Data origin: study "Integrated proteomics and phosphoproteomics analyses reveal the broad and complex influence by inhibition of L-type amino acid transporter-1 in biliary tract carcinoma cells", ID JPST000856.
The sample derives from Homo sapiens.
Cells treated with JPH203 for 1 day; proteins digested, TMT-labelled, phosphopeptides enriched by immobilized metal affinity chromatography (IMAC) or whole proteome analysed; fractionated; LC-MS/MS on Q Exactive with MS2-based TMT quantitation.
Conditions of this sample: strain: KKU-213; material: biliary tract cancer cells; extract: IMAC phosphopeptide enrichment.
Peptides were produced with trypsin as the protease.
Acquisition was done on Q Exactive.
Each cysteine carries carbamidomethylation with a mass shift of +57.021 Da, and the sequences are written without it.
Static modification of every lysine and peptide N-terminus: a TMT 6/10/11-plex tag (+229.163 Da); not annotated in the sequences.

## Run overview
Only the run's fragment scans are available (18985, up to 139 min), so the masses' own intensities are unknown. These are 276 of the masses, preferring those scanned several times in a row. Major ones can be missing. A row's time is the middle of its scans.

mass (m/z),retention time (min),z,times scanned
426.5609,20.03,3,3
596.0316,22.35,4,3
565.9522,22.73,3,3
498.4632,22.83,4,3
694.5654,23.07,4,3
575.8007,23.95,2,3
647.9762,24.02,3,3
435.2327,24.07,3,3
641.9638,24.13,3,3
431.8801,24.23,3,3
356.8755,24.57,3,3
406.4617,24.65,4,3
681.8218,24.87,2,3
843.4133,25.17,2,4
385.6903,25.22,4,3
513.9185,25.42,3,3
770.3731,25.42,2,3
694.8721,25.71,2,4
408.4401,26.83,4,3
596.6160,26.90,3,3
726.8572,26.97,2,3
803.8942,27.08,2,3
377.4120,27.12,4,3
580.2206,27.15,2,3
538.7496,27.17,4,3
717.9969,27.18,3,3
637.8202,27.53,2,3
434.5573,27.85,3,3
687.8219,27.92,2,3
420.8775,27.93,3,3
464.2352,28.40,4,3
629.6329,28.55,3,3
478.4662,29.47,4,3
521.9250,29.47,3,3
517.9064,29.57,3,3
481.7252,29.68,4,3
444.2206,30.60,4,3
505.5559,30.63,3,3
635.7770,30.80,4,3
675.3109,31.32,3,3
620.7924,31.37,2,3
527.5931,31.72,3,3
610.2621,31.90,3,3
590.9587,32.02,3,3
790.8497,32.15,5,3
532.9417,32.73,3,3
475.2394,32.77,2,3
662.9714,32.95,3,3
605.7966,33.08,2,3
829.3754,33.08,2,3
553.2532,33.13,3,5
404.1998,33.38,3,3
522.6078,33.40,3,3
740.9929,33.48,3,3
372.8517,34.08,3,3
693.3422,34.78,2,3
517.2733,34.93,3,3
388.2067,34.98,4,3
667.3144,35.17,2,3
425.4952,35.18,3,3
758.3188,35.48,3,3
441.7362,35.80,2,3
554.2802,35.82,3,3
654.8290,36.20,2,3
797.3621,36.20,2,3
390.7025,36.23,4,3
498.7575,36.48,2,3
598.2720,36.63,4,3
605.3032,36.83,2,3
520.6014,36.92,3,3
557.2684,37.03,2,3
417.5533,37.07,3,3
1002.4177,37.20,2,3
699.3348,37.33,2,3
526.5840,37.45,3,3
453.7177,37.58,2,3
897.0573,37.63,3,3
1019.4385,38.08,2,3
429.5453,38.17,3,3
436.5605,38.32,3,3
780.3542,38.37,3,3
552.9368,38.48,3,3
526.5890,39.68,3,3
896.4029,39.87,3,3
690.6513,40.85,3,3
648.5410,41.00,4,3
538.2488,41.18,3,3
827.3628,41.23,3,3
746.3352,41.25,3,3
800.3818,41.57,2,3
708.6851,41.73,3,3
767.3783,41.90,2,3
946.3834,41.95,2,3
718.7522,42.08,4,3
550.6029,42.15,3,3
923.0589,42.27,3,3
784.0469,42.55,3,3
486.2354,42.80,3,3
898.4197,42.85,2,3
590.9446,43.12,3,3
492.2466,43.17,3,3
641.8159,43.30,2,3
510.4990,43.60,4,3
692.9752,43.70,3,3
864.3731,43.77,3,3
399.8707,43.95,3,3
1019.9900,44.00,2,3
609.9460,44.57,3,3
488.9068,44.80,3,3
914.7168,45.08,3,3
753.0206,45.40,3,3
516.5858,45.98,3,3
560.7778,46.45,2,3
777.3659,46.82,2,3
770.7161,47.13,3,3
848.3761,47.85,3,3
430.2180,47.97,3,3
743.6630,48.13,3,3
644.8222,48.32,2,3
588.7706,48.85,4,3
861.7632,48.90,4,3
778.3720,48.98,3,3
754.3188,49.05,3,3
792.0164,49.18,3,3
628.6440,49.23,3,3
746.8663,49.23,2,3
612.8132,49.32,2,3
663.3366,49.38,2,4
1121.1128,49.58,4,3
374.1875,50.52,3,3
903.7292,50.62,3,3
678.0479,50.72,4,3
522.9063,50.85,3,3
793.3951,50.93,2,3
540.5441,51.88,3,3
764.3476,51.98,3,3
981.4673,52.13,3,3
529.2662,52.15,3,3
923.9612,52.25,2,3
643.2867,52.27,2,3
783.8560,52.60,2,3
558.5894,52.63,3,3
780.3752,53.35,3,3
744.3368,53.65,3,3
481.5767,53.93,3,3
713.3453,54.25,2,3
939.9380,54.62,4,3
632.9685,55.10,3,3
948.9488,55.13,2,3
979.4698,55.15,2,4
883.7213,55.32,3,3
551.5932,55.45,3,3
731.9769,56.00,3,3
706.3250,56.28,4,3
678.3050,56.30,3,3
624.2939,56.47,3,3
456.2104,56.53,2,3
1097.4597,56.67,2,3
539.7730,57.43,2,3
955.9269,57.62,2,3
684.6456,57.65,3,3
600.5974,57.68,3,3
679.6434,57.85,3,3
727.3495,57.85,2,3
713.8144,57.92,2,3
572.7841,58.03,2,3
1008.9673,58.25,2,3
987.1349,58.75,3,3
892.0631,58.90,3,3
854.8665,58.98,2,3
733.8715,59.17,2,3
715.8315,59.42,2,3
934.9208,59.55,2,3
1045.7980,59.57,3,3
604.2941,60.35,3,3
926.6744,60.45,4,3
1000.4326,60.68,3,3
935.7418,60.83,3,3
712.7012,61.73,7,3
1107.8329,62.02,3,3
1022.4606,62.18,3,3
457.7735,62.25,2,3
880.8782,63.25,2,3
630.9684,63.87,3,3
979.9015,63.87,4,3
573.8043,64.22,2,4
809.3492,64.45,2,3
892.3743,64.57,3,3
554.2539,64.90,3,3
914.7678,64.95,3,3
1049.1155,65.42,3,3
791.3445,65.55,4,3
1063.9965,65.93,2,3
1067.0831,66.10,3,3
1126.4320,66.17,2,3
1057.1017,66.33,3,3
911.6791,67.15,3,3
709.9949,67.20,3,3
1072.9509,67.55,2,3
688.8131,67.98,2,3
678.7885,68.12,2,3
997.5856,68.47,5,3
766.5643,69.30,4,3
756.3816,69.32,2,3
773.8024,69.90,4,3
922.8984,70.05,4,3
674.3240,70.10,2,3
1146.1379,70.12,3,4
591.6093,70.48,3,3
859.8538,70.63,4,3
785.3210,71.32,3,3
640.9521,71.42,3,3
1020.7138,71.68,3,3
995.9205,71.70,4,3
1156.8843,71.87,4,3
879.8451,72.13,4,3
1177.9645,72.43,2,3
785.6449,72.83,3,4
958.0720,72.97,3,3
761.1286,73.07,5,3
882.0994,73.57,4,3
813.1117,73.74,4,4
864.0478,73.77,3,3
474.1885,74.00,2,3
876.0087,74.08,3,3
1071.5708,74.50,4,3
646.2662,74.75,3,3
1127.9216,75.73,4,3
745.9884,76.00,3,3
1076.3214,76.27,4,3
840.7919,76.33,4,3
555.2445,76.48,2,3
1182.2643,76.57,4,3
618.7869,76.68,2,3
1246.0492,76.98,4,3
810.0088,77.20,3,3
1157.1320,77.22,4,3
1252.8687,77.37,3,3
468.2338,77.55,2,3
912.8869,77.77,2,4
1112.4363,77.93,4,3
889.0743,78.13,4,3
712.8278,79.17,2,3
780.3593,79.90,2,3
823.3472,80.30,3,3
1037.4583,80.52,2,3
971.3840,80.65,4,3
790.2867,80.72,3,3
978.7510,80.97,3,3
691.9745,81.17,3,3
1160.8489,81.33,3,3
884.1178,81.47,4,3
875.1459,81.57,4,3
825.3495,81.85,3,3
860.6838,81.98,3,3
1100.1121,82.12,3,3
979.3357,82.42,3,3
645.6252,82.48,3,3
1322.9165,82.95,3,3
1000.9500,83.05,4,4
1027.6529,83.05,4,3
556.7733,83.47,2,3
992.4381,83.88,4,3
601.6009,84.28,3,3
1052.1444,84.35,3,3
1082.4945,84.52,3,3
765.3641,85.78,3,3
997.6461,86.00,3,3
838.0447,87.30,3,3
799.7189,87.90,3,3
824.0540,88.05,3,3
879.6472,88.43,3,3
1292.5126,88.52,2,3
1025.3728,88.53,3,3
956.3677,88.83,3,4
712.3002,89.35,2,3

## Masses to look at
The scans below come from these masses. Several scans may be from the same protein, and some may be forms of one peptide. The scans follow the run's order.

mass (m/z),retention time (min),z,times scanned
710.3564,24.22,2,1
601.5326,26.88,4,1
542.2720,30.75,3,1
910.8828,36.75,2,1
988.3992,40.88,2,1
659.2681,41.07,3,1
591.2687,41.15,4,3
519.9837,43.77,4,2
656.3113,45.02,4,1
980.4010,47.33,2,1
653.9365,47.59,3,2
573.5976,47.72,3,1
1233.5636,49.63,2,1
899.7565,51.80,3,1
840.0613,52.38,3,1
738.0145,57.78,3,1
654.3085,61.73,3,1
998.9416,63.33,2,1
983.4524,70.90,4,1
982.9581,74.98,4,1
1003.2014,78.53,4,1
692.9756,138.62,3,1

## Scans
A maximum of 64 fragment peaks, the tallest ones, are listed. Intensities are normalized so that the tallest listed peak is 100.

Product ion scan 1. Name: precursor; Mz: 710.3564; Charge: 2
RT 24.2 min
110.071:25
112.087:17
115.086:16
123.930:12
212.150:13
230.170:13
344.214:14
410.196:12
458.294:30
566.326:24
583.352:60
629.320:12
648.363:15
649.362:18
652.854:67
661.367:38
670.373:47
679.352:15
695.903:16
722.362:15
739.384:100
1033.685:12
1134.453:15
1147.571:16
Peaks accounted for:
| m/z | ion |
|---|---|
| 739.38 | y7 |
| 344.21 | b2 |
| 722.36 | y7-17 |
| 583.35 | b4-98 |
| 661.37 | p-98^2+ |
| 112.09 | imm R-17 |
| 230.17 | intact tag |
Top candidate: GGRT[+79.9663]PPQQGGR [60%]
Protein: Coiled-coil domain-containing protein 9 (CCDC9, Q9Y3X0), if the peptide is right

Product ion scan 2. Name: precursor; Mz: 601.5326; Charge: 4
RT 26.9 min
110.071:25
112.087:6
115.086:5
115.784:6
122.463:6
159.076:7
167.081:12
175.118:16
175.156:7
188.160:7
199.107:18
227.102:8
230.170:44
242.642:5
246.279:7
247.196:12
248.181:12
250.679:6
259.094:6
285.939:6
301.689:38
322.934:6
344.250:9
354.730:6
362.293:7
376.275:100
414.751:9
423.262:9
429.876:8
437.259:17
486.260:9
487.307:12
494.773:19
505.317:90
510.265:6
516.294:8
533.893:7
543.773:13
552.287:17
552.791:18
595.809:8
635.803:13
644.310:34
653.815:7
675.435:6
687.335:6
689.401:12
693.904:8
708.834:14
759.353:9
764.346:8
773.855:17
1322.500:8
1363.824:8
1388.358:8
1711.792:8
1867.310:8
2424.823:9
Peaks accounted for:
| m/z | ion |
|---|---|
| 376.28 | y1 |
| 505.32 | y2 |
| 301.69 | y3^2+ |
| 689.40 | y4 |
| 437.26 | b5^2+ |
| 494.77 | b6^2+ |
| 552.29 | b7^2+ |
| 487.31 | y2-18 |
| 486.26 | b6-17^2+ |
| 543.77 | b7-17^2+ |
| 644.31 | b9-98^2+ |
| 708.83 | b10-98^2+ |
| 159.08 | internal AS |
| 199.11 | internal PE-28 |
| 227.10 | internal PE |
| 259.09 | internal EE |
| 110.07 | imm H |
| 112.09 | imm R-17 |
| 230.17 | intact tag |
| 552.79 | b7^2+ isotope |
Top candidate: RRGHHDDS[+79.9663]DEEASPEK [99%]
Protein: Centrosome-associated protein 350 (CEP350, Q5VT06)

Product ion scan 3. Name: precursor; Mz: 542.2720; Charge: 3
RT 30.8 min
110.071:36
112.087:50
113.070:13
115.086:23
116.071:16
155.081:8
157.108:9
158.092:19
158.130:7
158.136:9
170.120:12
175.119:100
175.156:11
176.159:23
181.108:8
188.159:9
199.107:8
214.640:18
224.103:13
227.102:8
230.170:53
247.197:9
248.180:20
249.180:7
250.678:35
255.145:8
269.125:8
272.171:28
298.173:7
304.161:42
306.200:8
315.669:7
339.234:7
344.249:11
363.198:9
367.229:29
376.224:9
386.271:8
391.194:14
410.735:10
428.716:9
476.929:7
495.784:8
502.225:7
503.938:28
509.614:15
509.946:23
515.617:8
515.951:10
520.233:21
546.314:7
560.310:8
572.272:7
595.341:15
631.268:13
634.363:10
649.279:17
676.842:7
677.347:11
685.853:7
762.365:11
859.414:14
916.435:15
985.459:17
Peaks accounted for:
| m/z | ion |
|---|---|
| 175.12 | y1 |
| 304.16 | y2 |
| 391.19 | y3 |
| 520.23 | y4 |
| 649.28 | y5 |
| 762.37 | y6 |
| 859.41 | y7 |
| 916.44 | y8 |
| 386.27 | b1 |
| 157.11 | y1-18 |
| 158.09 | y1-17 |
| 502.23 | y4-18 |
| 631.27 | y5-18 |
| 985.46 | y9-98 |
| 306.20 | b3-98^2+ |
| 509.61 | p-98^3+ |
| 112.09 | imm R-17 |
| 230.17 | intact tag |
| 509.95 | p-98^3+ isotope |
Top candidate: RRS[+79.9663]GPLEESER [99%]
Protein: Coiled-coil domain-containing protein 9 (CCDC9, Q9Y3X0)

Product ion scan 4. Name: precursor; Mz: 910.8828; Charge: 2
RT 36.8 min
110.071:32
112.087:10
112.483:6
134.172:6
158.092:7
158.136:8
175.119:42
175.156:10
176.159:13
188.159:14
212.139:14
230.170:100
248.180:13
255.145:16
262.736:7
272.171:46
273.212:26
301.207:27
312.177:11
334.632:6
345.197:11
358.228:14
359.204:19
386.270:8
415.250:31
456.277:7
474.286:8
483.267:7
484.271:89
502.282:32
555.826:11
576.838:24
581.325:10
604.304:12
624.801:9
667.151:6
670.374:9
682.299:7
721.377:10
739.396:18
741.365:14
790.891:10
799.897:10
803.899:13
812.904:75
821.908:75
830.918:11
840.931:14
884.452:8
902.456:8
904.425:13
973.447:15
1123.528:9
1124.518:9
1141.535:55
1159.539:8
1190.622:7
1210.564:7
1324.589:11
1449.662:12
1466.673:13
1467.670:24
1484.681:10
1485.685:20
Peaks accounted for:
| m/z | ion |
|---|---|
| 175.12 | y1 |
| 272.17 | y2 |
| 359.20 | y3 |
| 604.30 | y6 |
| 741.37 | y7 |
| 904.43 | y8 |
| 301.21 | b1 |
| 358.23 | b2 |
| 415.25 | b3 |
| 158.09 | y1-17 |
| 255.15 | y2-17 |
| 973.45 | y9-98 |
| 1141.54 | y11-98 |
| 484.27 | b4-98 |
| 581.33 | b5-98 |
| 273.21 | a1 |
| 110.07 | imm H |
| 112.09 | imm R-17 |
| 230.17 | intact tag |
Top candidate: AGGS[+79.9663]PAS[+79.9663]YHGSTSPR [80%]; or AGGSPAS[+79.9663]Y[+79.9663]HGSTSPR [15%]
These differ only in where the modification sits.
Protein: Isoform 2 of Epsin-2 (EPN2, O95208-2) (or a close relative)

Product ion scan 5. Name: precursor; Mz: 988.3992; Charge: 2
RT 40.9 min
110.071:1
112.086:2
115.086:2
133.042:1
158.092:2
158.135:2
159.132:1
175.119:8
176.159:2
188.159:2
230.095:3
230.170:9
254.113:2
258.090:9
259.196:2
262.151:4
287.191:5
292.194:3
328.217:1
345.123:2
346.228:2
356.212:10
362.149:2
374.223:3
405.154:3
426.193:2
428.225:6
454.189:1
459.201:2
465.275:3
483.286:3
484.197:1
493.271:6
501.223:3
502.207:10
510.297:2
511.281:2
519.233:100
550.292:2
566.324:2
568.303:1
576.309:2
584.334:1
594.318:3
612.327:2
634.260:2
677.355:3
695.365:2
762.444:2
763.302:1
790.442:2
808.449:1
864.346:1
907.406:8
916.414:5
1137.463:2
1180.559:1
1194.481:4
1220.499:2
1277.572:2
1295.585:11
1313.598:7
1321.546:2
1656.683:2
Peaks accounted for:
| m/z | ion |
|---|---|
| 175.12 | y1 |
| 262.15 | y2 |
| 519.23 | y4 |
| 634.26 | y5 |
| 763.30 | y6 |
| 864.35 | y7 |
| 1137.46 | y9 |
| 287.19 | b1 |
| 374.22 | b2 |
| 511.28 | b3 |
| 158.09 | y1-17 |
| 405.15 | y3-17 |
| 501.22 | y4-18 |
| 502.21 | y4-17 |
| 1220.50 | y10-64 |
| 356.21 | b2-18 |
| 493.27 | b3-18 |
| 594.32 | b4-98 |
| 259.20 | a1 |
| 346.23 | a2 |
| 483.29 | a3 |
| 230.10 | internal PC-28 |
| 258.09 | internal PC |
| 345.12 | internal PCS |
| 110.07 | imm H |
| 112.09 | imm R-17 |
| 133.04 | imm C(cam) |
| 230.17 | intact tag |
Top candidate: GSHT[+79.9663]M[+15.9949]LCTEDPCSR [65%]; or GS[+79.9663]HTM[+15.9949]LCTEDPCSR [30%]
These differ only in where the modification sits.
Protein: Desmoglein-3 (DSG3, P32926)

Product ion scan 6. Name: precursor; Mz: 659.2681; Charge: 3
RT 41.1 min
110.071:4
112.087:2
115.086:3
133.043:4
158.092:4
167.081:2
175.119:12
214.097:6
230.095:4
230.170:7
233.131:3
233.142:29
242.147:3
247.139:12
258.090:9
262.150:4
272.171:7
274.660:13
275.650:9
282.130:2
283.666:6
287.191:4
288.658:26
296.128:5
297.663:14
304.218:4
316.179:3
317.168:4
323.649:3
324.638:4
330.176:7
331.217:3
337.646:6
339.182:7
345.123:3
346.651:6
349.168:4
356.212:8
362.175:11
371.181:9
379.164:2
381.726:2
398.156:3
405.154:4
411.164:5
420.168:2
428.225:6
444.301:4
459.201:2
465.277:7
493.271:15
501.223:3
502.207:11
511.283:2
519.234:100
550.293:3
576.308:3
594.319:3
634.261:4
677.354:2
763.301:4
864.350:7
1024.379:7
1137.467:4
Peaks accounted for:
| m/z | ion |
|---|---|
| 175.12 | y1 |
| 262.15 | y2 |
| 519.23 | y4 |
| 634.26 | y5 |
| 763.30 | y6 |
| 864.35 | y7 |
| 1024.38 | y8 |
| 1137.47 | y9 |
| 287.19 | b1 |
| 296.13 | b3^2+ |
| 346.65 | b4^2+ |
| 420.17 | b5^2+ |
| 158.09 | y1-17 |
| 405.15 | y3-17 |
| 501.22 | y4-18 |
| 502.21 | y4-17 |
| 356.21 | b2-98 |
| 493.27 | b3-98 |
| 247.14 | b3-98^2+ |
| 594.32 | b4-98 |
| 297.66 | b4-98^2+ |
| 337.65 | b4-18^2+ |
| 371.18 | b5-98^2+ |
| 411.16 | b5-18^2+ |
| 230.10 | internal PC-28 |
| 258.09 | internal PC |
| 345.12 | internal PCS |
| 362.18 | internal TM[+15.9949]L |
| 110.07 | imm H |
| 112.09 | imm R-17 |
| 133.04 | imm C(cam) |
| 230.17 | intact tag |
Top candidate: GS[+79.9663]HTM[+15.9949]LCTEDPCSR [95%]
Protein: Desmoglein-3 (DSG3, P32926)

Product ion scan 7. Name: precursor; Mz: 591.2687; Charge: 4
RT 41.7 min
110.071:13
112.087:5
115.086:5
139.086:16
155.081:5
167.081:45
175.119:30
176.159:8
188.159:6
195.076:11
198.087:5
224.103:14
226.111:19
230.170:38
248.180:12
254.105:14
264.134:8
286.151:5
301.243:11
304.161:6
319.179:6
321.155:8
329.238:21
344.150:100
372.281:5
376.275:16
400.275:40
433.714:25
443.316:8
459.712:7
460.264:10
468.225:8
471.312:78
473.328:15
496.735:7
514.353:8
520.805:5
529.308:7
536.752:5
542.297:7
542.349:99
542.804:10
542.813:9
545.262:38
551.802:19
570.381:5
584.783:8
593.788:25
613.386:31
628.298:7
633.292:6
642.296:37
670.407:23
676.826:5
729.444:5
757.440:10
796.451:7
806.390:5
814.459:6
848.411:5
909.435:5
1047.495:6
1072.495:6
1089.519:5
Peaks accounted for:
| m/z | ion |
|---|---|
| 175.12 | y1 |
| 304.16 | y2 |
| 460.26 | y3 |
| 433.71 | y7^2+ |
| 329.24 | b1 |
| 400.28 | b2 |
| 471.31 | b3 |
| 542.35 | b4 |
| 613.39 | b5 |
| 670.41 | b6 |
| 757.44 | b7 |
| 814.46 | b8 |
| 286.15 | y2-18 |
| 848.41 | y7-18 |
| 468.23 | y8-98^2+ |
| 496.74 | y9-98^2+ |
| 1089.52 | y10-98 |
| 545.26 | y10-98^2+ |
| 593.79 | y11-98^2+ |
| 796.45 | b8-18 |
| 301.24 | a1 |
| 372.28 | a2 |
| 443.32 | a3 |
| 514.35 | a4 |
| 729.44 | a7 |
| 155.08 | internal GP |
| 110.07 | imm H |
| 112.09 | imm R-17 |
| 230.17 | intact tag |
Top candidate: VAAAAGSGPS[+79.9663]PPGS[+79.9663]PGHDRER [99%]
Protein: Phosphatidylinositol 4-kinase type 2-alpha (PI4K2A, Q9BTU6)

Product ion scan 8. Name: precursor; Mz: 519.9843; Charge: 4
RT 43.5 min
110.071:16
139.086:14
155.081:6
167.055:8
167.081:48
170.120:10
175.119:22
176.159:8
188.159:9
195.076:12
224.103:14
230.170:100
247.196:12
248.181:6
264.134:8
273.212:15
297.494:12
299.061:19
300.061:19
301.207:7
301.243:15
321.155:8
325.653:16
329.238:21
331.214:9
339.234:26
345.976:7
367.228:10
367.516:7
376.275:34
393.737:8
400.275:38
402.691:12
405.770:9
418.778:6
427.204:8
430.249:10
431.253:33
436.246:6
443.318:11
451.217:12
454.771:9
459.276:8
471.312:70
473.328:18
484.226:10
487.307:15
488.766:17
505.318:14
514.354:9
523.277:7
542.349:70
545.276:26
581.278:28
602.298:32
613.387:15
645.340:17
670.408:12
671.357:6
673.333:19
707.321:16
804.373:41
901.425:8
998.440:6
Compared with scan 7, the neutral mass is about 285.14 Da lighter. Recurring here: that scan's b1, b2, b3, b4, b5, b6 and y1.
Peaks accounted for:
| m/z | ion |
|---|---|
| 175.12 | y1 |
| 427.20 | y3 |
| 484.23 | y4 |
| 581.28 | y5 |
| 329.24 | b1 |
| 400.28 | b2 |
| 471.31 | b3 |
| 542.35 | b4 |
| 613.39 | b5 |
| 670.41 | b6 |
| 325.65 | y6-98^2+ |
| 707.32 | y7-98 |
| 804.37 | y8-98 |
| 402.69 | y8-98^2+ |
| 901.43 | y9-98 |
| 451.22 | y9-98^2+ |
| 301.24 | a1 |
| 443.32 | a3 |
| 514.35 | a4 |
| 110.07 | imm H |
| 230.17 | intact tag |
Top candidate: VAAAAGSGPS[+79.9663]PPGS[+79.9663]PGHDR [90%]; or VAAAAGS[+79.9663]GPSPPGS[+79.9663]PGHDR [10%]
These differ only in where the modification sits.
Protein: Phosphatidylinositol 4-kinase type 2-alpha (PI4K2A, Q9BTU6)

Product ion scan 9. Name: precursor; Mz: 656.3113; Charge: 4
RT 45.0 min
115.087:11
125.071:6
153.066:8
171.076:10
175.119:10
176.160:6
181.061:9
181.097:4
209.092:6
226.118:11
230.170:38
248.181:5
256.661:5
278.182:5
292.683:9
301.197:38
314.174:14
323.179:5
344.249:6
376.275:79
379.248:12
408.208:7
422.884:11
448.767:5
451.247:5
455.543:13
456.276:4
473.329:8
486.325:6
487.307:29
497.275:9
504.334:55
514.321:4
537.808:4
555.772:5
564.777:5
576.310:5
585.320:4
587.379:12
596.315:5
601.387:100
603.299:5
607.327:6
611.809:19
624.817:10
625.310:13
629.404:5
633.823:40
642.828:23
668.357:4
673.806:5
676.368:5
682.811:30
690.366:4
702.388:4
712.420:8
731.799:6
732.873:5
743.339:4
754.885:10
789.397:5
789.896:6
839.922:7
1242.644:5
Peaks accounted for:
| m/z | ion |
|---|---|
| 376.28 | y1 |
| 504.33 | y2 |
| 601.39 | y3 |
| 301.20 | y3^2+ |
| 629.40 | b3 |
| 731.80 | b10^2+ |
| 486.33 | y2-18 |
| 487.31 | y2-17 |
| 292.68 | y3-17^2+ |
| 712.42 | y4-18 |
| 451.25 | y6-17^2+ |
| 456.28 | b2-17 |
| 448.77 | b6-98^2+ |
| 682.81 | b10-98^2+ |
| 226.12 | internal PQ |
| 230.17 | intact tag |
Top candidate: RSRPTS[+79.9663]EGS[+79.9663]DIESTEPQK [50%]; or RSRPT[+79.9663]SEGS[+79.9663]DIESTEPQK [15%]; or RSRPTS[+79.9663]EGSDIES[+79.9663]TEPQK [5%]
These differ only in where the modification sits.
Protein: La-related protein 7 (LARP7, Q4G0J3), if the peptide is right

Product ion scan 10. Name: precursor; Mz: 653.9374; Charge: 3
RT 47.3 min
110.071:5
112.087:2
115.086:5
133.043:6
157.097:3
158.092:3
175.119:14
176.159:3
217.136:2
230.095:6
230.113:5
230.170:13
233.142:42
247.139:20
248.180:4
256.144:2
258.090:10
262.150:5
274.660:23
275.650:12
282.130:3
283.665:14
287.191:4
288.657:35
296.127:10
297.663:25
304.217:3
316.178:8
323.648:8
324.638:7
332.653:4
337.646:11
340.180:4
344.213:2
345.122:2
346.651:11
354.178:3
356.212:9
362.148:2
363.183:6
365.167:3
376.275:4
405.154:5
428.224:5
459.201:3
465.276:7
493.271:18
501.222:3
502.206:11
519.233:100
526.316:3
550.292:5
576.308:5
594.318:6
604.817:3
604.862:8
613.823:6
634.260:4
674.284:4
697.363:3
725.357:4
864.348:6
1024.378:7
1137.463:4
Compared with scan 6, the neutral mass is about 15.99 Da lighter. Shared peaks include scan 6's b4^2+, y1, y2, y4, y5, y7, y8 and y9.
Peaks accounted for:
| m/z | ion |
|---|---|
| 175.12 | y1 |
| 262.15 | y2 |
| 519.23 | y4 |
| 634.26 | y5 |
| 864.35 | y7 |
| 1024.38 | y8 |
| 1137.46 | y9 |
| 287.19 | b1 |
| 296.13 | b3^2+ |
| 346.65 | b4^2+ |
| 158.09 | y1-17 |
| 405.15 | y3-17 |
| 501.22 | y4-18 |
| 502.21 | y4-17 |
| 356.21 | b2-98 |
| 493.27 | b3-98 |
| 247.14 | b3-98^2+ |
| 594.32 | b4-98 |
| 674.28 | b4-18 |
| 297.66 | b4-98^2+ |
| 337.65 | b4-18^2+ |
| 725.36 | b5-98 |
| 363.18 | b5-98^2+ |
| 230.10 | internal PC-28 |
| 258.09 | internal PC |
| 345.12 | internal PCS |
| 110.07 | imm H |
| 112.09 | imm R-17 |
| 133.04 | imm C(cam) |
| 230.17 | intact tag |
Top candidate: GS[+79.9663]HTMLCTEDPCSR [99%]
Protein: Desmoglein-3 (DSG3, P32926)

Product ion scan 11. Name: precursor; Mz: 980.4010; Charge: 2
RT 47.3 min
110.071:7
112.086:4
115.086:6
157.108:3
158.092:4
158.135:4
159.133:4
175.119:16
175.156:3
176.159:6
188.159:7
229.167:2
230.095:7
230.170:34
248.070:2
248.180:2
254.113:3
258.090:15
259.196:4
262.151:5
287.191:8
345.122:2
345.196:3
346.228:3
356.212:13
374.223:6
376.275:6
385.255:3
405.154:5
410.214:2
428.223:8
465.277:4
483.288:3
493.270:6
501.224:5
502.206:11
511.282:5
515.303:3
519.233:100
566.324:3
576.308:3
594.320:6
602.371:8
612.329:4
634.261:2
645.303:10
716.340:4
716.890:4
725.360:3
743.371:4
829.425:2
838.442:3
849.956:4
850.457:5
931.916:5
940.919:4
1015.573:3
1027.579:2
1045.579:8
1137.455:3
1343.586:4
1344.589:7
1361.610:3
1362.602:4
Same neutral mass as scan 10, at another charge and at about the same time. A modification may sit on another residue here, which would move the fragments between the two sites. Recurring here: that scan's b1, y1, y2, y4 and y5.
Peaks accounted for:
| m/z | ion |
|---|---|
| 175.12 | y1 |
| 262.15 | y2 |
| 519.23 | y4 |
| 634.26 | y5 |
| 287.19 | b1 |
| 374.22 | b2 |
| 511.28 | b3 |
| 612.33 | b4 |
| 743.37 | b5 |
| 157.11 | y1-18 |
| 158.09 | y1-17 |
| 405.15 | y3-17 |
| 501.22 | y4-18 |
| 502.21 | y4-17 |
| 356.21 | b2-18 |
| 493.27 | b3-18 |
| 594.32 | b4-18 |
| 725.36 | b5-18 |
| 838.44 | b6-18 |
| 1343.59 | b10-98 |
| 259.20 | a1 |
| 346.23 | a2 |
| 483.29 | a3 |
| 230.10 | internal PC-28 |
| 248.07 | internal CS |
| 258.09 | internal PC |
| 345.12 | internal PCS |
| 110.07 | imm H |
| 112.09 | imm R-17 |
| 230.17 | intact tag |
| 1344.59 | b10-98 isotope |
Top candidate: GSHTMLCT[+79.9663]EDPCSR [65%]; or GSHT[+79.9663]MLCTEDPCSR [30%]
These differ only in where the modification sits.
Protein: Desmoglein-3 (DSG3, P32926)

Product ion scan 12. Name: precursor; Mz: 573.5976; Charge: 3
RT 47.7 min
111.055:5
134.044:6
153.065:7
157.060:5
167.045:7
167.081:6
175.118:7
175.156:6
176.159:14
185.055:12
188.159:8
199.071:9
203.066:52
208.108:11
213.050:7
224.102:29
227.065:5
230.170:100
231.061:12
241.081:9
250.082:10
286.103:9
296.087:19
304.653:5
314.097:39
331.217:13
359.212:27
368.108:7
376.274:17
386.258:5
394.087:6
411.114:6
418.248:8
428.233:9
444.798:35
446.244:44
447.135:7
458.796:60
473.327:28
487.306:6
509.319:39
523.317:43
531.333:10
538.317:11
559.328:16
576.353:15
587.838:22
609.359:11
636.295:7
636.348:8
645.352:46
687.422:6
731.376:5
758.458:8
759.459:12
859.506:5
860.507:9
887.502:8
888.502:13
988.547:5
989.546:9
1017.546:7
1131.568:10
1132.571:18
Peaks accounted for:
| m/z | ion |
|---|---|
| 134.04 | y1 |
| 359.21 | b1 |
| 446.24 | b2 |
| 559.33 | b3 |
| 458.80 | b4^2+ |
| 523.32 | b5^2+ |
| 587.84 | b6^2+ |
| 645.35 | b7^2+ |
| 203.07 | y2-98 |
| 447.14 | y4-98 |
| 428.23 | b2-18 |
| 636.35 | b7-18^2+ |
| 331.22 | a1 |
| 418.25 | a2 |
| 531.33 | a3 |
| 687.42 | internal SLKE |
| 731.38 | internal KEED |
| 230.17 | intact tag |
Top candidate: ESLKEEDES[+79.9663]D [99%]
Protein: Proteasome subunit alpha type-3 (PSMA3, P25788)

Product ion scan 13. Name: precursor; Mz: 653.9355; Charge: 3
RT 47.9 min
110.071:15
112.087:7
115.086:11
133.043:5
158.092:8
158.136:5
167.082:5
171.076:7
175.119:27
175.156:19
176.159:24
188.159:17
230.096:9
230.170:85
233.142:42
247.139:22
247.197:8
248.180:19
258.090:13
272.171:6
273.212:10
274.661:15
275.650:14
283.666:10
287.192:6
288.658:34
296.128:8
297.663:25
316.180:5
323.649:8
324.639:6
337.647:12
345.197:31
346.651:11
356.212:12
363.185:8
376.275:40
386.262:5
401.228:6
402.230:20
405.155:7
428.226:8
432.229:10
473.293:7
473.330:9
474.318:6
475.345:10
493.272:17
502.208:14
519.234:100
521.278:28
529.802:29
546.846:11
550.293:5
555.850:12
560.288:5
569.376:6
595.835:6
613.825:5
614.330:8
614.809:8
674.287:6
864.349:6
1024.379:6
Same precursor as scan 10. Shared peaks include that scan's b1, b3^2+, b4^2+, y1, y4, y7 and y8.
Peaks accounted for:
| m/z | ion |
|---|---|
| 175.12 | y1 |
| 519.23 | y4 |
| 864.35 | y7 |
| 1024.38 | y8 |
| 287.19 | b1 |
| 296.13 | b3^2+ |
| 346.65 | b4^2+ |
| 158.09 | y1-17 |
| 405.16 | y3-17 |
| 502.21 | y4-17 |
| 356.21 | b2-98 |
| 493.27 | b3-98 |
| 247.14 | b3-98^2+ |
| 674.29 | b4-18 |
| 297.66 | b4-98^2+ |
| 337.65 | b4-18^2+ |
| 363.19 | b5-98^2+ |
| 110.07 | imm H |
| 112.09 | imm R-17 |
| 133.04 | imm C(cam) |
| 230.17 | intact tag |
Top candidate: GS[+79.9663]HTMLCTEDPCSR [99%]
Protein: Desmoglein-3 (DSG3, P32926)

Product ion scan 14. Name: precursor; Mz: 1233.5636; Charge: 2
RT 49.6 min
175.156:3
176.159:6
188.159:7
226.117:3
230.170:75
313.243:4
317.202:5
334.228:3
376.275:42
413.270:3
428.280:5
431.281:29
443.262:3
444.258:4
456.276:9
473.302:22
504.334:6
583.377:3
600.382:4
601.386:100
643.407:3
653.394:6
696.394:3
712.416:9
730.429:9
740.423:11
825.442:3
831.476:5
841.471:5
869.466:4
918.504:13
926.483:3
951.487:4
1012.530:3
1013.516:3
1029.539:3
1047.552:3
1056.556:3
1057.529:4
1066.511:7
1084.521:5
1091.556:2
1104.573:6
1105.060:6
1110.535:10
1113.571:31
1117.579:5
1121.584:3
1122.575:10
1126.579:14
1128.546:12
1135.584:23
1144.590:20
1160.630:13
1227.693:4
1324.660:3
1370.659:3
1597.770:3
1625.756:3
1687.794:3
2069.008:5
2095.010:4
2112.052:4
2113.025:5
Peaks accounted for:
| m/z | ion |
|---|---|
| 376.28 | y1 |
| 504.33 | y2 |
| 601.39 | y3 |
| 730.43 | y4 |
| 831.48 | y5 |
| 918.50 | y6 |
| 1047.55 | y7 |
| 1160.63 | y8 |
| 317.20 | b1 |
| 473.30 | b2 |
| 583.38 | y3-18 |
| 712.42 | y4-18 |
| 1029.54 | y7-18 |
| 456.28 | b2-17 |
| 653.39 | b4-18 |
| 740.42 | b5-98 |
| 869.47 | b6-98 |
| 926.48 | b7-98 |
| 226.12 | internal PQ |
| 230.17 | intact tag |
Top candidate: SRPTS[+79.9663]EGS[+79.9663]DIESTEPQK [45%]; or SRPT[+79.9663]SEGS[+79.9663]DIESTEPQK [45%]
These differ only in where the modification sits.
Protein: La-related protein 7 (LARP7, Q4G0J3)

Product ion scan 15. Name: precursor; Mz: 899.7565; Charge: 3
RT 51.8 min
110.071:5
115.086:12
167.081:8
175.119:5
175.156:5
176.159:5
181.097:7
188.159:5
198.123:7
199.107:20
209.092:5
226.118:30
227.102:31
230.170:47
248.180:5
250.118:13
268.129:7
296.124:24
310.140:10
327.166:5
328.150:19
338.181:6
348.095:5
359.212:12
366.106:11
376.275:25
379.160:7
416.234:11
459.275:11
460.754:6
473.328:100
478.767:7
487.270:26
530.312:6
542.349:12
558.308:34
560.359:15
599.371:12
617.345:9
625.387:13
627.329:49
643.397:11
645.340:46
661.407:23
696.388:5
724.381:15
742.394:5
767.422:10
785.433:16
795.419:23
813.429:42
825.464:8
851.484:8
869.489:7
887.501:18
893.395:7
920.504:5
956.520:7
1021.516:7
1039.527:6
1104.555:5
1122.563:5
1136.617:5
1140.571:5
Peaks accounted for:
| m/z | ion |
|---|---|
| 376.28 | y1 |
| 473.33 | y2 |
| 560.36 | y3 |
| 661.41 | y4 |
| 887.50 | y6 |
| 359.21 | b1 |
| 416.23 | b2 |
| 487.27 | b3 |
| 558.31 | b4 |
| 645.34 | b5 |
| 742.39 | b6 |
| 813.43 | b7 |
| 1039.53 | b9 |
| 1140.57 | b10 |
| 542.35 | y3-18 |
| 643.40 | y4-18 |
| 869.49 | y6-18 |
| 956.52 | y7-98 |
| 478.77 | y7-98^2+ |
| 627.33 | b5-18 |
| 724.38 | b6-18 |
| 795.42 | b7-18 |
| 1021.52 | b9-18 |
| 1122.56 | b10-18 |
| 459.28 | a3 |
| 530.31 | a4 |
| 617.35 | a5 |
| 785.43 | a7 |
| 181.10 | internal TP-18 |
| 198.12 | internal PQ-28 |
| 199.11 | internal TP |
| 209.09 | internal PE-18 |
| 226.12 | internal PQ |
| 227.10 | internal PE |
| 310.14 | internal PET-18 |
| 327.17 | internal TPQ |
| 328.15 | internal PET |
| 230.17 | intact tag |
Top candidate: EGAASPAPETPQPT[+79.9663]S[+79.9663]PETSPK [85%]; or EGAASPAPET[+79.9663]PQPTS[+79.9663]PETSPK [10%]
These differ only in where the modification sits.
Protein: Coiled-coil domain-containing protein 9 (CCDC9, Q9Y3X0)

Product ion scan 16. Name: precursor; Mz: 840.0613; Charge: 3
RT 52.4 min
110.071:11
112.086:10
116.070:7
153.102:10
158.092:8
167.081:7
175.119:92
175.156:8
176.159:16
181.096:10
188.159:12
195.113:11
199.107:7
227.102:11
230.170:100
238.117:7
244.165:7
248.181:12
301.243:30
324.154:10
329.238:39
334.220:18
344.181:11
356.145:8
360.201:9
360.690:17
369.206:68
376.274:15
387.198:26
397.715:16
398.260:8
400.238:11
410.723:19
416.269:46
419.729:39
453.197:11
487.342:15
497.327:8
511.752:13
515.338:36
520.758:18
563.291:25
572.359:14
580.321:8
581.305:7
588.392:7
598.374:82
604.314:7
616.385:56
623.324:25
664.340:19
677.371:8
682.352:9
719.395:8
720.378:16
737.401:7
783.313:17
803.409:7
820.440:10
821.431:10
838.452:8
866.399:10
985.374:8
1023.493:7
Peaks accounted for:
| m/z | ion |
|---|---|
| 175.12 | y1 |
| 387.20 | y3 |
| 737.40 | y6 |
| 369.21 | y6^2+ |
| 838.45 | y7 |
| 419.73 | y7^2+ |
| 520.76 | y9^2+ |
| 329.24 | b1 |
| 416.27 | b2 |
| 515.34 | b3 |
| 616.39 | b4 |
| 158.09 | y1-17 |
| 623.32 | y5-17 |
| 719.40 | y6-18 |
| 720.38 | y6-17 |
| 360.20 | y6-18^2+ |
| 360.69 | y6-17^2+ |
| 820.44 | y7-18 |
| 821.43 | y7-17 |
| 410.72 | y7-18^2+ |
| 511.75 | y9-18^2+ |
| 398.26 | b2-18 |
| 497.33 | b3-18 |
| 598.37 | b4-18 |
| 301.24 | a1 |
| 487.34 | a3 |
| 588.39 | a4 |
| 181.10 | internal TP-18 |
| 195.11 | internal PP |
| 199.11 | internal TP |
| 227.10 | internal PE |
| 324.15 | internal PPE |
| 356.15 | internal PEE |
| 453.20 | internal PPEE |
| 563.29 | internal PPRPD |
| 112.09 | imm R-17 |
| 230.17 | intact tag |
Top candidate: VSVTPPEES[+79.9663]QN[+0.9840]SDTPPRPDR [45%]; or VSVTPPEES[+79.9663]QNSDTPPRPDR via the M+1 peak [20%]; or VSVTPPEESQNSDT[+79.9663]PPRPDR via the M+1 peak [10%]; or VSVTPPEESQNS[+79.9663]DTPPRPDR via the M+1 peak [5%]
Protein: Tyrosine-protein phosphatase non-receptor type 12 (PTPN12, Q05209)

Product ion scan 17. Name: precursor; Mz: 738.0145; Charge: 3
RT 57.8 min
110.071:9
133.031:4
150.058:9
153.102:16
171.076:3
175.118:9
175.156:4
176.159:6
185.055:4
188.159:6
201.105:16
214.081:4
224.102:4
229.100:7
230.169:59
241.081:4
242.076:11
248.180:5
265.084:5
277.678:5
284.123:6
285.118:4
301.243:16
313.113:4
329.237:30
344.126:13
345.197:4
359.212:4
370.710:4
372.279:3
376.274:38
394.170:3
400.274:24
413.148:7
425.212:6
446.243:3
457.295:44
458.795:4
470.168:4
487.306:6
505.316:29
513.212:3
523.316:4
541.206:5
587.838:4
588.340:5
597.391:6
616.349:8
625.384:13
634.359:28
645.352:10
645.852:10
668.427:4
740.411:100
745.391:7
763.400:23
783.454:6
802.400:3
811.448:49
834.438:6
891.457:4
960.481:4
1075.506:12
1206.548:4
Peaks accounted for:
| m/z | ion |
|---|---|
| 376.27 | y1 |
| 505.32 | y2 |
| 634.36 | y3 |
| 763.40 | y4 |
| 834.44 | y5 |
| 891.46 | y6 |
| 329.24 | b1 |
| 400.27 | b2 |
| 457.30 | b3 |
| 625.38 | b5 |
| 740.41 | b6 |
| 811.45 | b7 |
| 487.31 | y2-18 |
| 616.35 | y3-18 |
| 745.39 | y4-18 |
| 960.48 | y7-98 |
| 1075.51 | y8-98 |
| 1206.55 | y9-98 |
| 301.24 | a1 |
| 372.28 | a2 |
| 597.39 | a5 |
| 783.45 | a7 |
| 201.11 | internal PM-28 |
| 229.10 | internal PM |
| 284.12 | internal PAD |
| 344.13 | internal PMD |
| 230.17 | intact tag |
Top candidate: VAGPADAPMDS[+79.9663]GAEEEK [99%]
Protein: Histone-lysine N-methyltransferase, H3 lysine-79 specific (DOT1L, Q8TEK3)

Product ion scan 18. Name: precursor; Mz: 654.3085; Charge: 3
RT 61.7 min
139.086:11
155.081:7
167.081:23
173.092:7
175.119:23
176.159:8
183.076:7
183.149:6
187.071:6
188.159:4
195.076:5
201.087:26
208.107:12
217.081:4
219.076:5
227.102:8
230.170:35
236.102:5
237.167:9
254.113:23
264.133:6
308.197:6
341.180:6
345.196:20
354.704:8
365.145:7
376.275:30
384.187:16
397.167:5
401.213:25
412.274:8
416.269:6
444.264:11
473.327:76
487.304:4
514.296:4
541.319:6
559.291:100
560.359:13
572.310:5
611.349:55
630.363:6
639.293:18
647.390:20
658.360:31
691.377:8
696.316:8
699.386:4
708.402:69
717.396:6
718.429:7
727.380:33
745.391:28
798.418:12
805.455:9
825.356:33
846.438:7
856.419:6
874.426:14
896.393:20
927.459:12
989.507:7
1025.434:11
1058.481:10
Peaks accounted for:
| m/z | ion |
|---|---|
| 175.12 | y1 |
| 401.21 | y3 |
| 514.30 | y4 |
| 611.35 | y5 |
| 708.40 | y6 |
| 354.70 | y6^2+ |
| 805.46 | y7 |
| 345.20 | b1 |
| 444.26 | b2 |
| 559.29 | b3 |
| 658.36 | b4 |
| 745.39 | b5 |
| 874.43 | b6 |
| 384.19 | y3-17 |
| 691.38 | y6-17 |
| 989.51 | y9-98 |
| 727.38 | b5-18 |
| 856.42 | b6-18 |
| 1058.48 | b8-98 |
| 416.27 | a2 |
| 630.36 | a4 |
| 717.40 | a5 |
| 846.44 | a6 |
| 217.08 | internal SE |
| 227.10 | internal PE |
| 308.20 | internal PPL |
| 230.17 | intact tag |
Top candidate: DVDVSEDS[+79.9663]PPPLPER [99%]
Protein: Tyrosine-protein phosphatase non-receptor type 12 (PTPN12, Q05209)

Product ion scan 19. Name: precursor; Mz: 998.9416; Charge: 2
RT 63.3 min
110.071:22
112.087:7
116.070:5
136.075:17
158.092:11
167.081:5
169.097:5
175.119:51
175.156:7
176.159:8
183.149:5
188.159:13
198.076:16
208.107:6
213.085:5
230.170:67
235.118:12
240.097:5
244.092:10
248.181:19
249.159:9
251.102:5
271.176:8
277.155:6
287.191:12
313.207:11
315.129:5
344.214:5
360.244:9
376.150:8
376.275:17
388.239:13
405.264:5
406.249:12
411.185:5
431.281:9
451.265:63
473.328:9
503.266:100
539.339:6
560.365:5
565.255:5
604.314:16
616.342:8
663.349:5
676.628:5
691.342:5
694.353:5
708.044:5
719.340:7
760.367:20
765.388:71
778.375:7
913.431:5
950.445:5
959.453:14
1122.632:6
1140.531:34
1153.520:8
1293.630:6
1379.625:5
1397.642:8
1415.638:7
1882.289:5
Peaks accounted for:
| m/z | ion |
|---|---|
| 175.12 | y1 |
| 451.27 | y3 |
| 694.35 | y6 |
| 765.39 | y7 |
| 1140.53 | y10 |
| 287.19 | b1 |
| 388.24 | b2 |
| 158.09 | y1-17 |
| 271.18 | y2-17 |
| 1397.64 | y13-98 |
| 360.24 | a2 |
| 244.09 | internal DAG |
| 315.13 | internal DAGA |
| 376.15 | internal PYD |
| 112.09 | imm R-17 |
| 136.08 | imm Y |
| 230.17 | intact tag |
Top candidate: GTNTSS[+79.9663]PYDAGADYLR [65%]; or GTNTS[+79.9663]SPYDAGADYLR [20%]; or GTNT[+79.9663]SSPYDAGADYLR [10%]
These differ only in where the modification sits.
Protein: Zinc finger protein 280C (ZNF280C, Q8ND82)

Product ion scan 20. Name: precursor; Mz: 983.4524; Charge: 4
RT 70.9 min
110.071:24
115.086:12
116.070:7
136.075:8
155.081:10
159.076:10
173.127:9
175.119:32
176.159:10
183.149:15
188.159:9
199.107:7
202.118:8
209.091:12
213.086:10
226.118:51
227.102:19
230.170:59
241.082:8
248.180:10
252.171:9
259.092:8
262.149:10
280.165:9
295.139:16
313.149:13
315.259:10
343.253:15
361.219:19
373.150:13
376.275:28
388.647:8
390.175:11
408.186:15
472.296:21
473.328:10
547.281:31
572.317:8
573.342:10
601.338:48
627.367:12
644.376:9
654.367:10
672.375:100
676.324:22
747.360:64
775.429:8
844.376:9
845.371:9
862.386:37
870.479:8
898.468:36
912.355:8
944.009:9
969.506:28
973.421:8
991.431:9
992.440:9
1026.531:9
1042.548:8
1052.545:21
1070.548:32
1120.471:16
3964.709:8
Peaks accounted for:
| m/z | ion |
|---|---|
| 175.12 | y1 |
| 262.15 | y2 |
| 361.22 | y3 |
| 547.28 | y5 |
| 676.32 | y6 |
| 747.36 | y7 |
| 862.39 | y8 |
| 991.43 | y9 |
| 1120.47 | y10 |
| 343.25 | b1 |
| 472.30 | b2 |
| 601.34 | b3 |
| 672.38 | b4 |
| 898.47 | b6 |
| 969.51 | b7 |
| 1070.55 | b8 |
| 844.38 | y8-18 |
| 973.42 | y9-18 |
| 654.37 | b4-18 |
| 1052.55 | b8-18 |
| 315.26 | a1 |
| 573.34 | a3 |
| 644.38 | a4 |
| 870.48 | a6 |
| 155.08 | internal PG |
| 159.08 | internal SA |
| 199.11 | internal TP |
| 209.09 | internal PE-18 |
| 226.12 | internal PQ |
| 227.10 | internal PE |
| 241.08 | internal EE-18 |
| 259.09 | internal EE |
| 295.14 | internal QPS-18 |
| 313.15 | internal QPS |
| 230.17 | intact tag |
| 992.44 | y9 isotope |
Top candidate: IEEAPEATPQPSQPGPSS[+79.9663]PISLSAEEEN[+0.9840]AEGEVSR via the M+1 peak [90%]
Protein: SWI/SNF-related matrix-associated actin-dependent regulator of chromatin subfamily A containing DEAD/H box 1 (SMARCAD1, Q9H4L7)

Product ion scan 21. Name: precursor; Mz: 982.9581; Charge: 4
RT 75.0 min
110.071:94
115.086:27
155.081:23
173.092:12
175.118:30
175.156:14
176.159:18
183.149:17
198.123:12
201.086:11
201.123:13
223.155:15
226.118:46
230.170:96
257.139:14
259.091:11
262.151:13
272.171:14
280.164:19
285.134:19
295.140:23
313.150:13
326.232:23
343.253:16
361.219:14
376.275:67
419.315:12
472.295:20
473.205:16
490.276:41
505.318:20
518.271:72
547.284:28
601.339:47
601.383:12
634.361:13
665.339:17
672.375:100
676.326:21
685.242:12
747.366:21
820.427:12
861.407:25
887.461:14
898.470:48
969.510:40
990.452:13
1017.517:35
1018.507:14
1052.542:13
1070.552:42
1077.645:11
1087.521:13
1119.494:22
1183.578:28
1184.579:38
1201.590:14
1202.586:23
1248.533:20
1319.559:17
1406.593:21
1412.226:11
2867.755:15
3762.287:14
Peaks accounted for:
| m/z | ion |
|---|---|
| 175.12 | y1 |
| 262.15 | y2 |
| 361.22 | y3 |
| 547.28 | y5 |
| 676.33 | y6 |
| 747.37 | y7 |
| 861.41 | y8 |
| 990.45 | y9 |
| 1119.49 | y10 |
| 1248.53 | y11 |
| 1319.56 | y12 |
| 1406.59 | y13 |
| 343.25 | b1 |
| 472.30 | b2 |
| 601.34 | b3 |
| 672.38 | b4 |
| 898.47 | b6 |
| 969.51 | b7 |
| 1070.55 | b8 |
| 1052.54 | b8-18 |
| 295.14 | internal QPS-18 |
| 313.15 | internal QPS |
| 230.17 | intact tag |
Top candidate: IEEAPEATPQPSQPGPSS[+79.9663]PISLSAEEENAEGEVSR [50%]; or IEEAPEATPQPS[+79.9663]QPGPSSPISLSAEEENAEGEVSR [20%]; or IEEAPEATPQPSQPGPSSPIS[+79.9663]LSAEEENAEGEVSR [15%]; or IEEAPEATPQPSQPGPS[+79.9663]SPISLSAEEENAEGEVSR [10%]
These differ only in where the modification sits.
Protein: SWI/SNF-related matrix-associated actin-dependent regulator of chromatin subfamily A containing DEAD/H box 1 (SMARCAD1, Q9H4L7)

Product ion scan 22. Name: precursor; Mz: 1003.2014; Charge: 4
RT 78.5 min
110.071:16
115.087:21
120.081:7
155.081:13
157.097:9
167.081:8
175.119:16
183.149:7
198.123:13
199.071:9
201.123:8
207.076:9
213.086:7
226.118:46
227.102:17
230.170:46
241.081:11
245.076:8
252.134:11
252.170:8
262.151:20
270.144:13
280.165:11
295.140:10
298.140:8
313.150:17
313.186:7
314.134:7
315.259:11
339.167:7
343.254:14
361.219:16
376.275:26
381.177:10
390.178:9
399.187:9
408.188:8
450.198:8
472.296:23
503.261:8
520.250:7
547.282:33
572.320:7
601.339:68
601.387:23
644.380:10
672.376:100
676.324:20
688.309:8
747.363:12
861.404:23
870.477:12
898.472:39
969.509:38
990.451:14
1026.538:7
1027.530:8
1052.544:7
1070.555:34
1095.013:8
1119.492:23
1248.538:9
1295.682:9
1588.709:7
Peaks accounted for:
| m/z | ion |
|---|---|
| 175.12 | y1 |
| 262.15 | y2 |
| 361.22 | y3 |
| 547.28 | y5 |
| 676.32 | y6 |
| 747.36 | y7 |
| 861.40 | y8 |
| 990.45 | y9 |
| 1119.49 | y10 |
| 1248.54 | y11 |
| 343.25 | b1 |
| 472.30 | b2 |
| 601.34 | b3 |
| 672.38 | b4 |
| 898.47 | b6 |
| 969.51 | b7 |
| 1070.56 | b8 |
| 1588.71 | y15-98 |
| 1052.54 | b8-18 |
| 315.26 | a1 |
| 644.38 | a4 |
| 870.48 | a6 |
| 155.08 | internal PG |
| 198.12 | internal PQ-28 |
| 201.12 | internal LS |
| 226.12 | internal PQ |
| 227.10 | internal PE |
| 252.13 | internal PGP |
| 270.14 | internal ATP |
| 295.14 | internal QPS-18 |
| 298.14 | internal EAP |
| 313.15 | internal QPS |
| 339.17 | internal PGPS |
| 399.19 | internal PEAT |
| 230.17 | intact tag |
Top candidate: IEEAPEATPQPSQPGPSS[+79.9663]PIS[+79.9663]LSAEEENAEGEVSR via the M+1 peak [30%]; or IEEAPEATPQPSQPGPSS[+79.9663]PISLS[+79.9663]AEEENAEGEVSR via the M+1 peak [25%]; or IEEAPEATPQPS[+79.9663]QPGPSSPIS[+79.9663]LSAEEENAEGEVSR via the M+1 peak [10%]; or IEEAPEATPQPS[+79.9663]QPGPSS[+79.9663]PISLSAEEENAEGEVSR via the M+1 peak [5%]
These differ only in where the modification sits.
Protein: SWI/SNF-related matrix-associated actin-dependent regulator of chromatin subfamily A containing DEAD/H box 1 (SMARCAD1, Q9H4L7), if the peptide is right

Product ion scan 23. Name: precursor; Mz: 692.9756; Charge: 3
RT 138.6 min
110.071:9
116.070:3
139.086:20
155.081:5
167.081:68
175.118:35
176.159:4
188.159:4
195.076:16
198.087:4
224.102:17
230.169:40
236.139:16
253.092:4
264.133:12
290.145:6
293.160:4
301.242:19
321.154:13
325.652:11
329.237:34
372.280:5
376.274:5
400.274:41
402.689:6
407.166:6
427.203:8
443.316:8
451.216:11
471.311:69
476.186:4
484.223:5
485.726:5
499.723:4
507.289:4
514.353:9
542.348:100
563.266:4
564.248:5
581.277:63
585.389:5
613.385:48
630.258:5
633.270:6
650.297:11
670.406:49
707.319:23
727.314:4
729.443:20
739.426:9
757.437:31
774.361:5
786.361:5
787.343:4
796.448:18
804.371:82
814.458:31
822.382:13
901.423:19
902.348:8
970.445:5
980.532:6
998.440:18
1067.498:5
Same neutral mass as scan 8, in a different charge state, but 95 min later. Shared peaks include scan 8's b3, b4, b5, b6, y1, y3, y4 and y5.
Peaks accounted for:
| m/z | ion |
|---|---|
| 175.12 | y1 |
| 290.15 | y2 |
| 427.20 | y3 |
| 484.22 | y4 |
| 581.28 | y5 |
| 902.35 | y8 |
| 329.24 | b1 |
| 400.27 | b2 |
| 471.31 | b3 |
| 542.35 | b4 |
| 613.39 | b5 |
| 670.41 | b6 |
| 757.44 | b7 |
| 814.46 | b8 |
| 563.27 | y5-18 |
| 564.25 | y5-17 |
| 650.30 | y6-98 |
| 325.65 | y6-98^2+ |
| 707.32 | y7-98 |
| 804.37 | y8-98 |
| 402.69 | y8-98^2+ |
| 901.42 | y9-98 |
| 451.22 | y9-98^2+ |
| 739.43 | b7-18 |
| 796.45 | b8-18 |
| 980.53 | b10-98 |
| 301.24 | a1 |
| 372.28 | a2 |
| 443.32 | a3 |
| 514.35 | a4 |
| 585.39 | a5 |
| 729.44 | a7 |
| 155.08 | internal GP |
| 253.09 | internal HD |
| 407.17 | internal PGHD |
| 110.07 | imm H |
| 230.17 | intact tag |
Top candidate: VAAAAGSGPS[+79.9663]PPGS[+79.9663]PGHDR [99%]
Protein: Phosphatidylinositol 4-kinase type 2-alpha (PI4K2A, Q9BTU6)

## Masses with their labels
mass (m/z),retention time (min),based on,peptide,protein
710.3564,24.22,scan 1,GGRT[+79.9663]PPQQGGR (uncertain),"CCDC9, if the peptide is right"
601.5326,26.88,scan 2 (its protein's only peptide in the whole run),RRGHHDDS[+79.9663]DEEASPEK,CEP350 (rests on one peptide)
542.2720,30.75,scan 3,RRS[+79.9663]GPLEESER,CCDC9
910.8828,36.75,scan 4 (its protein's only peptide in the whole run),AGGS[+79.9663]PAS[+79.9663]YHGSTSPR (site uncertain),EPN2 (or a close relative) (rests on one peptide)
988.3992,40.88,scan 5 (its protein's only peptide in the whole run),GSHT[+79.9663]M[+15.9949]LCTEDPCSR (site uncertain),DSG3 (rests on one peptide)
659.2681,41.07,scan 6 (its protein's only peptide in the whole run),GS[+79.9663]HTM[+15.9949]LCTEDPCSR,DSG3 (rests on one peptide)
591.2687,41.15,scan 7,VAAAAGSGPS[+79.9663]PPGS[+79.9663]PGHDRER,PI4K2A
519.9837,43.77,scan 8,VAAAAGSGPS[+79.9663]PPGS[+79.9663]PGHDR (site uncertain),PI4K2A
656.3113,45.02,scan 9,RSRPTS[+79.9663]EGS[+79.9663]DIESTEPQK (uncertain),"LARP7, if the peptide is right"
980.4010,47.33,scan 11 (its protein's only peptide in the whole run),GSHTMLCT[+79.9663]EDPCSR (site uncertain),DSG3 (rests on one peptide)
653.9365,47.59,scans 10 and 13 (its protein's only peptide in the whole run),GS[+79.9663]HTMLCTEDPCSR,DSG3 (rests on one peptide)
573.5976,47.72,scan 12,ESLKEEDES[+79.9663]D,PSMA3
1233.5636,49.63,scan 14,SRPTS[+79.9663]EGS[+79.9663]DIESTEPQK (site uncertain),LARP7
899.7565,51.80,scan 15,EGAASPAPETPQPT[+79.9663]S[+79.9663]PETSPK (site uncertain),CCDC9
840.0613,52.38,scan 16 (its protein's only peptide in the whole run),VSVTPPEES[+79.9663]QN[+0.9840]SDTPPRPDR (modification uncertain),PTPN12 (rests on one peptide)
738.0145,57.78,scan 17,VAGPADAPMDS[+79.9663]GAEEEK,DOT1L
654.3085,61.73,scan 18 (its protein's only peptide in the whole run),DVDVSEDS[+79.9663]PPPLPER,PTPN12 (rests on one peptide)
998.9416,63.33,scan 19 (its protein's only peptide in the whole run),GTNTSS[+79.9663]PYDAGADYLR (site uncertain),ZNF280C (rests on one peptide)
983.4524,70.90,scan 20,IEEAPEATPQPSQPGPSS[+79.9663]PISLSAEEEN[+0.9840]AEGEVSR via the M+1 peak,SMARCAD1
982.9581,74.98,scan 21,IEEAPEATPQPSQPGPSS[+79.9663]PISLSAEEENAEGEVSR (site uncertain),SMARCAD1
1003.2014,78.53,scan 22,IEEAPEATPQPSQPGPSS[+79.9663]PIS[+79.9663]LSAEEENAEGEVSR via the M+1 peak (only a guess),"SMARCAD1, if the peptide is right"
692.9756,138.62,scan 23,VAAAAGSGPS[+79.9663]PPGS[+79.9663]PGHDR,PI4K2A

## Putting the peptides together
- Scans 3 and 15: 2 peptides of Coiled-coil domain-containing protein 9 (CCDC9, Q9Y3X0). These scans cover residues 200-210 and 372-392 of its 531 residues. Scan 1 may belong here too.
- Scans 7, 8 and 23: 2 peptides of Phosphatidylinositol 4-kinase type 2-alpha (PI4K2A, Q9BTU6). These scans cover residues 38-58 of its 479 residues.
- Scans 16 and 18: 2 peptides of Tyrosine-protein phosphatase non-receptor type 12 (PTPN12, Q05209). These scans cover residues 506-525 and 666-680 of its 780 residues.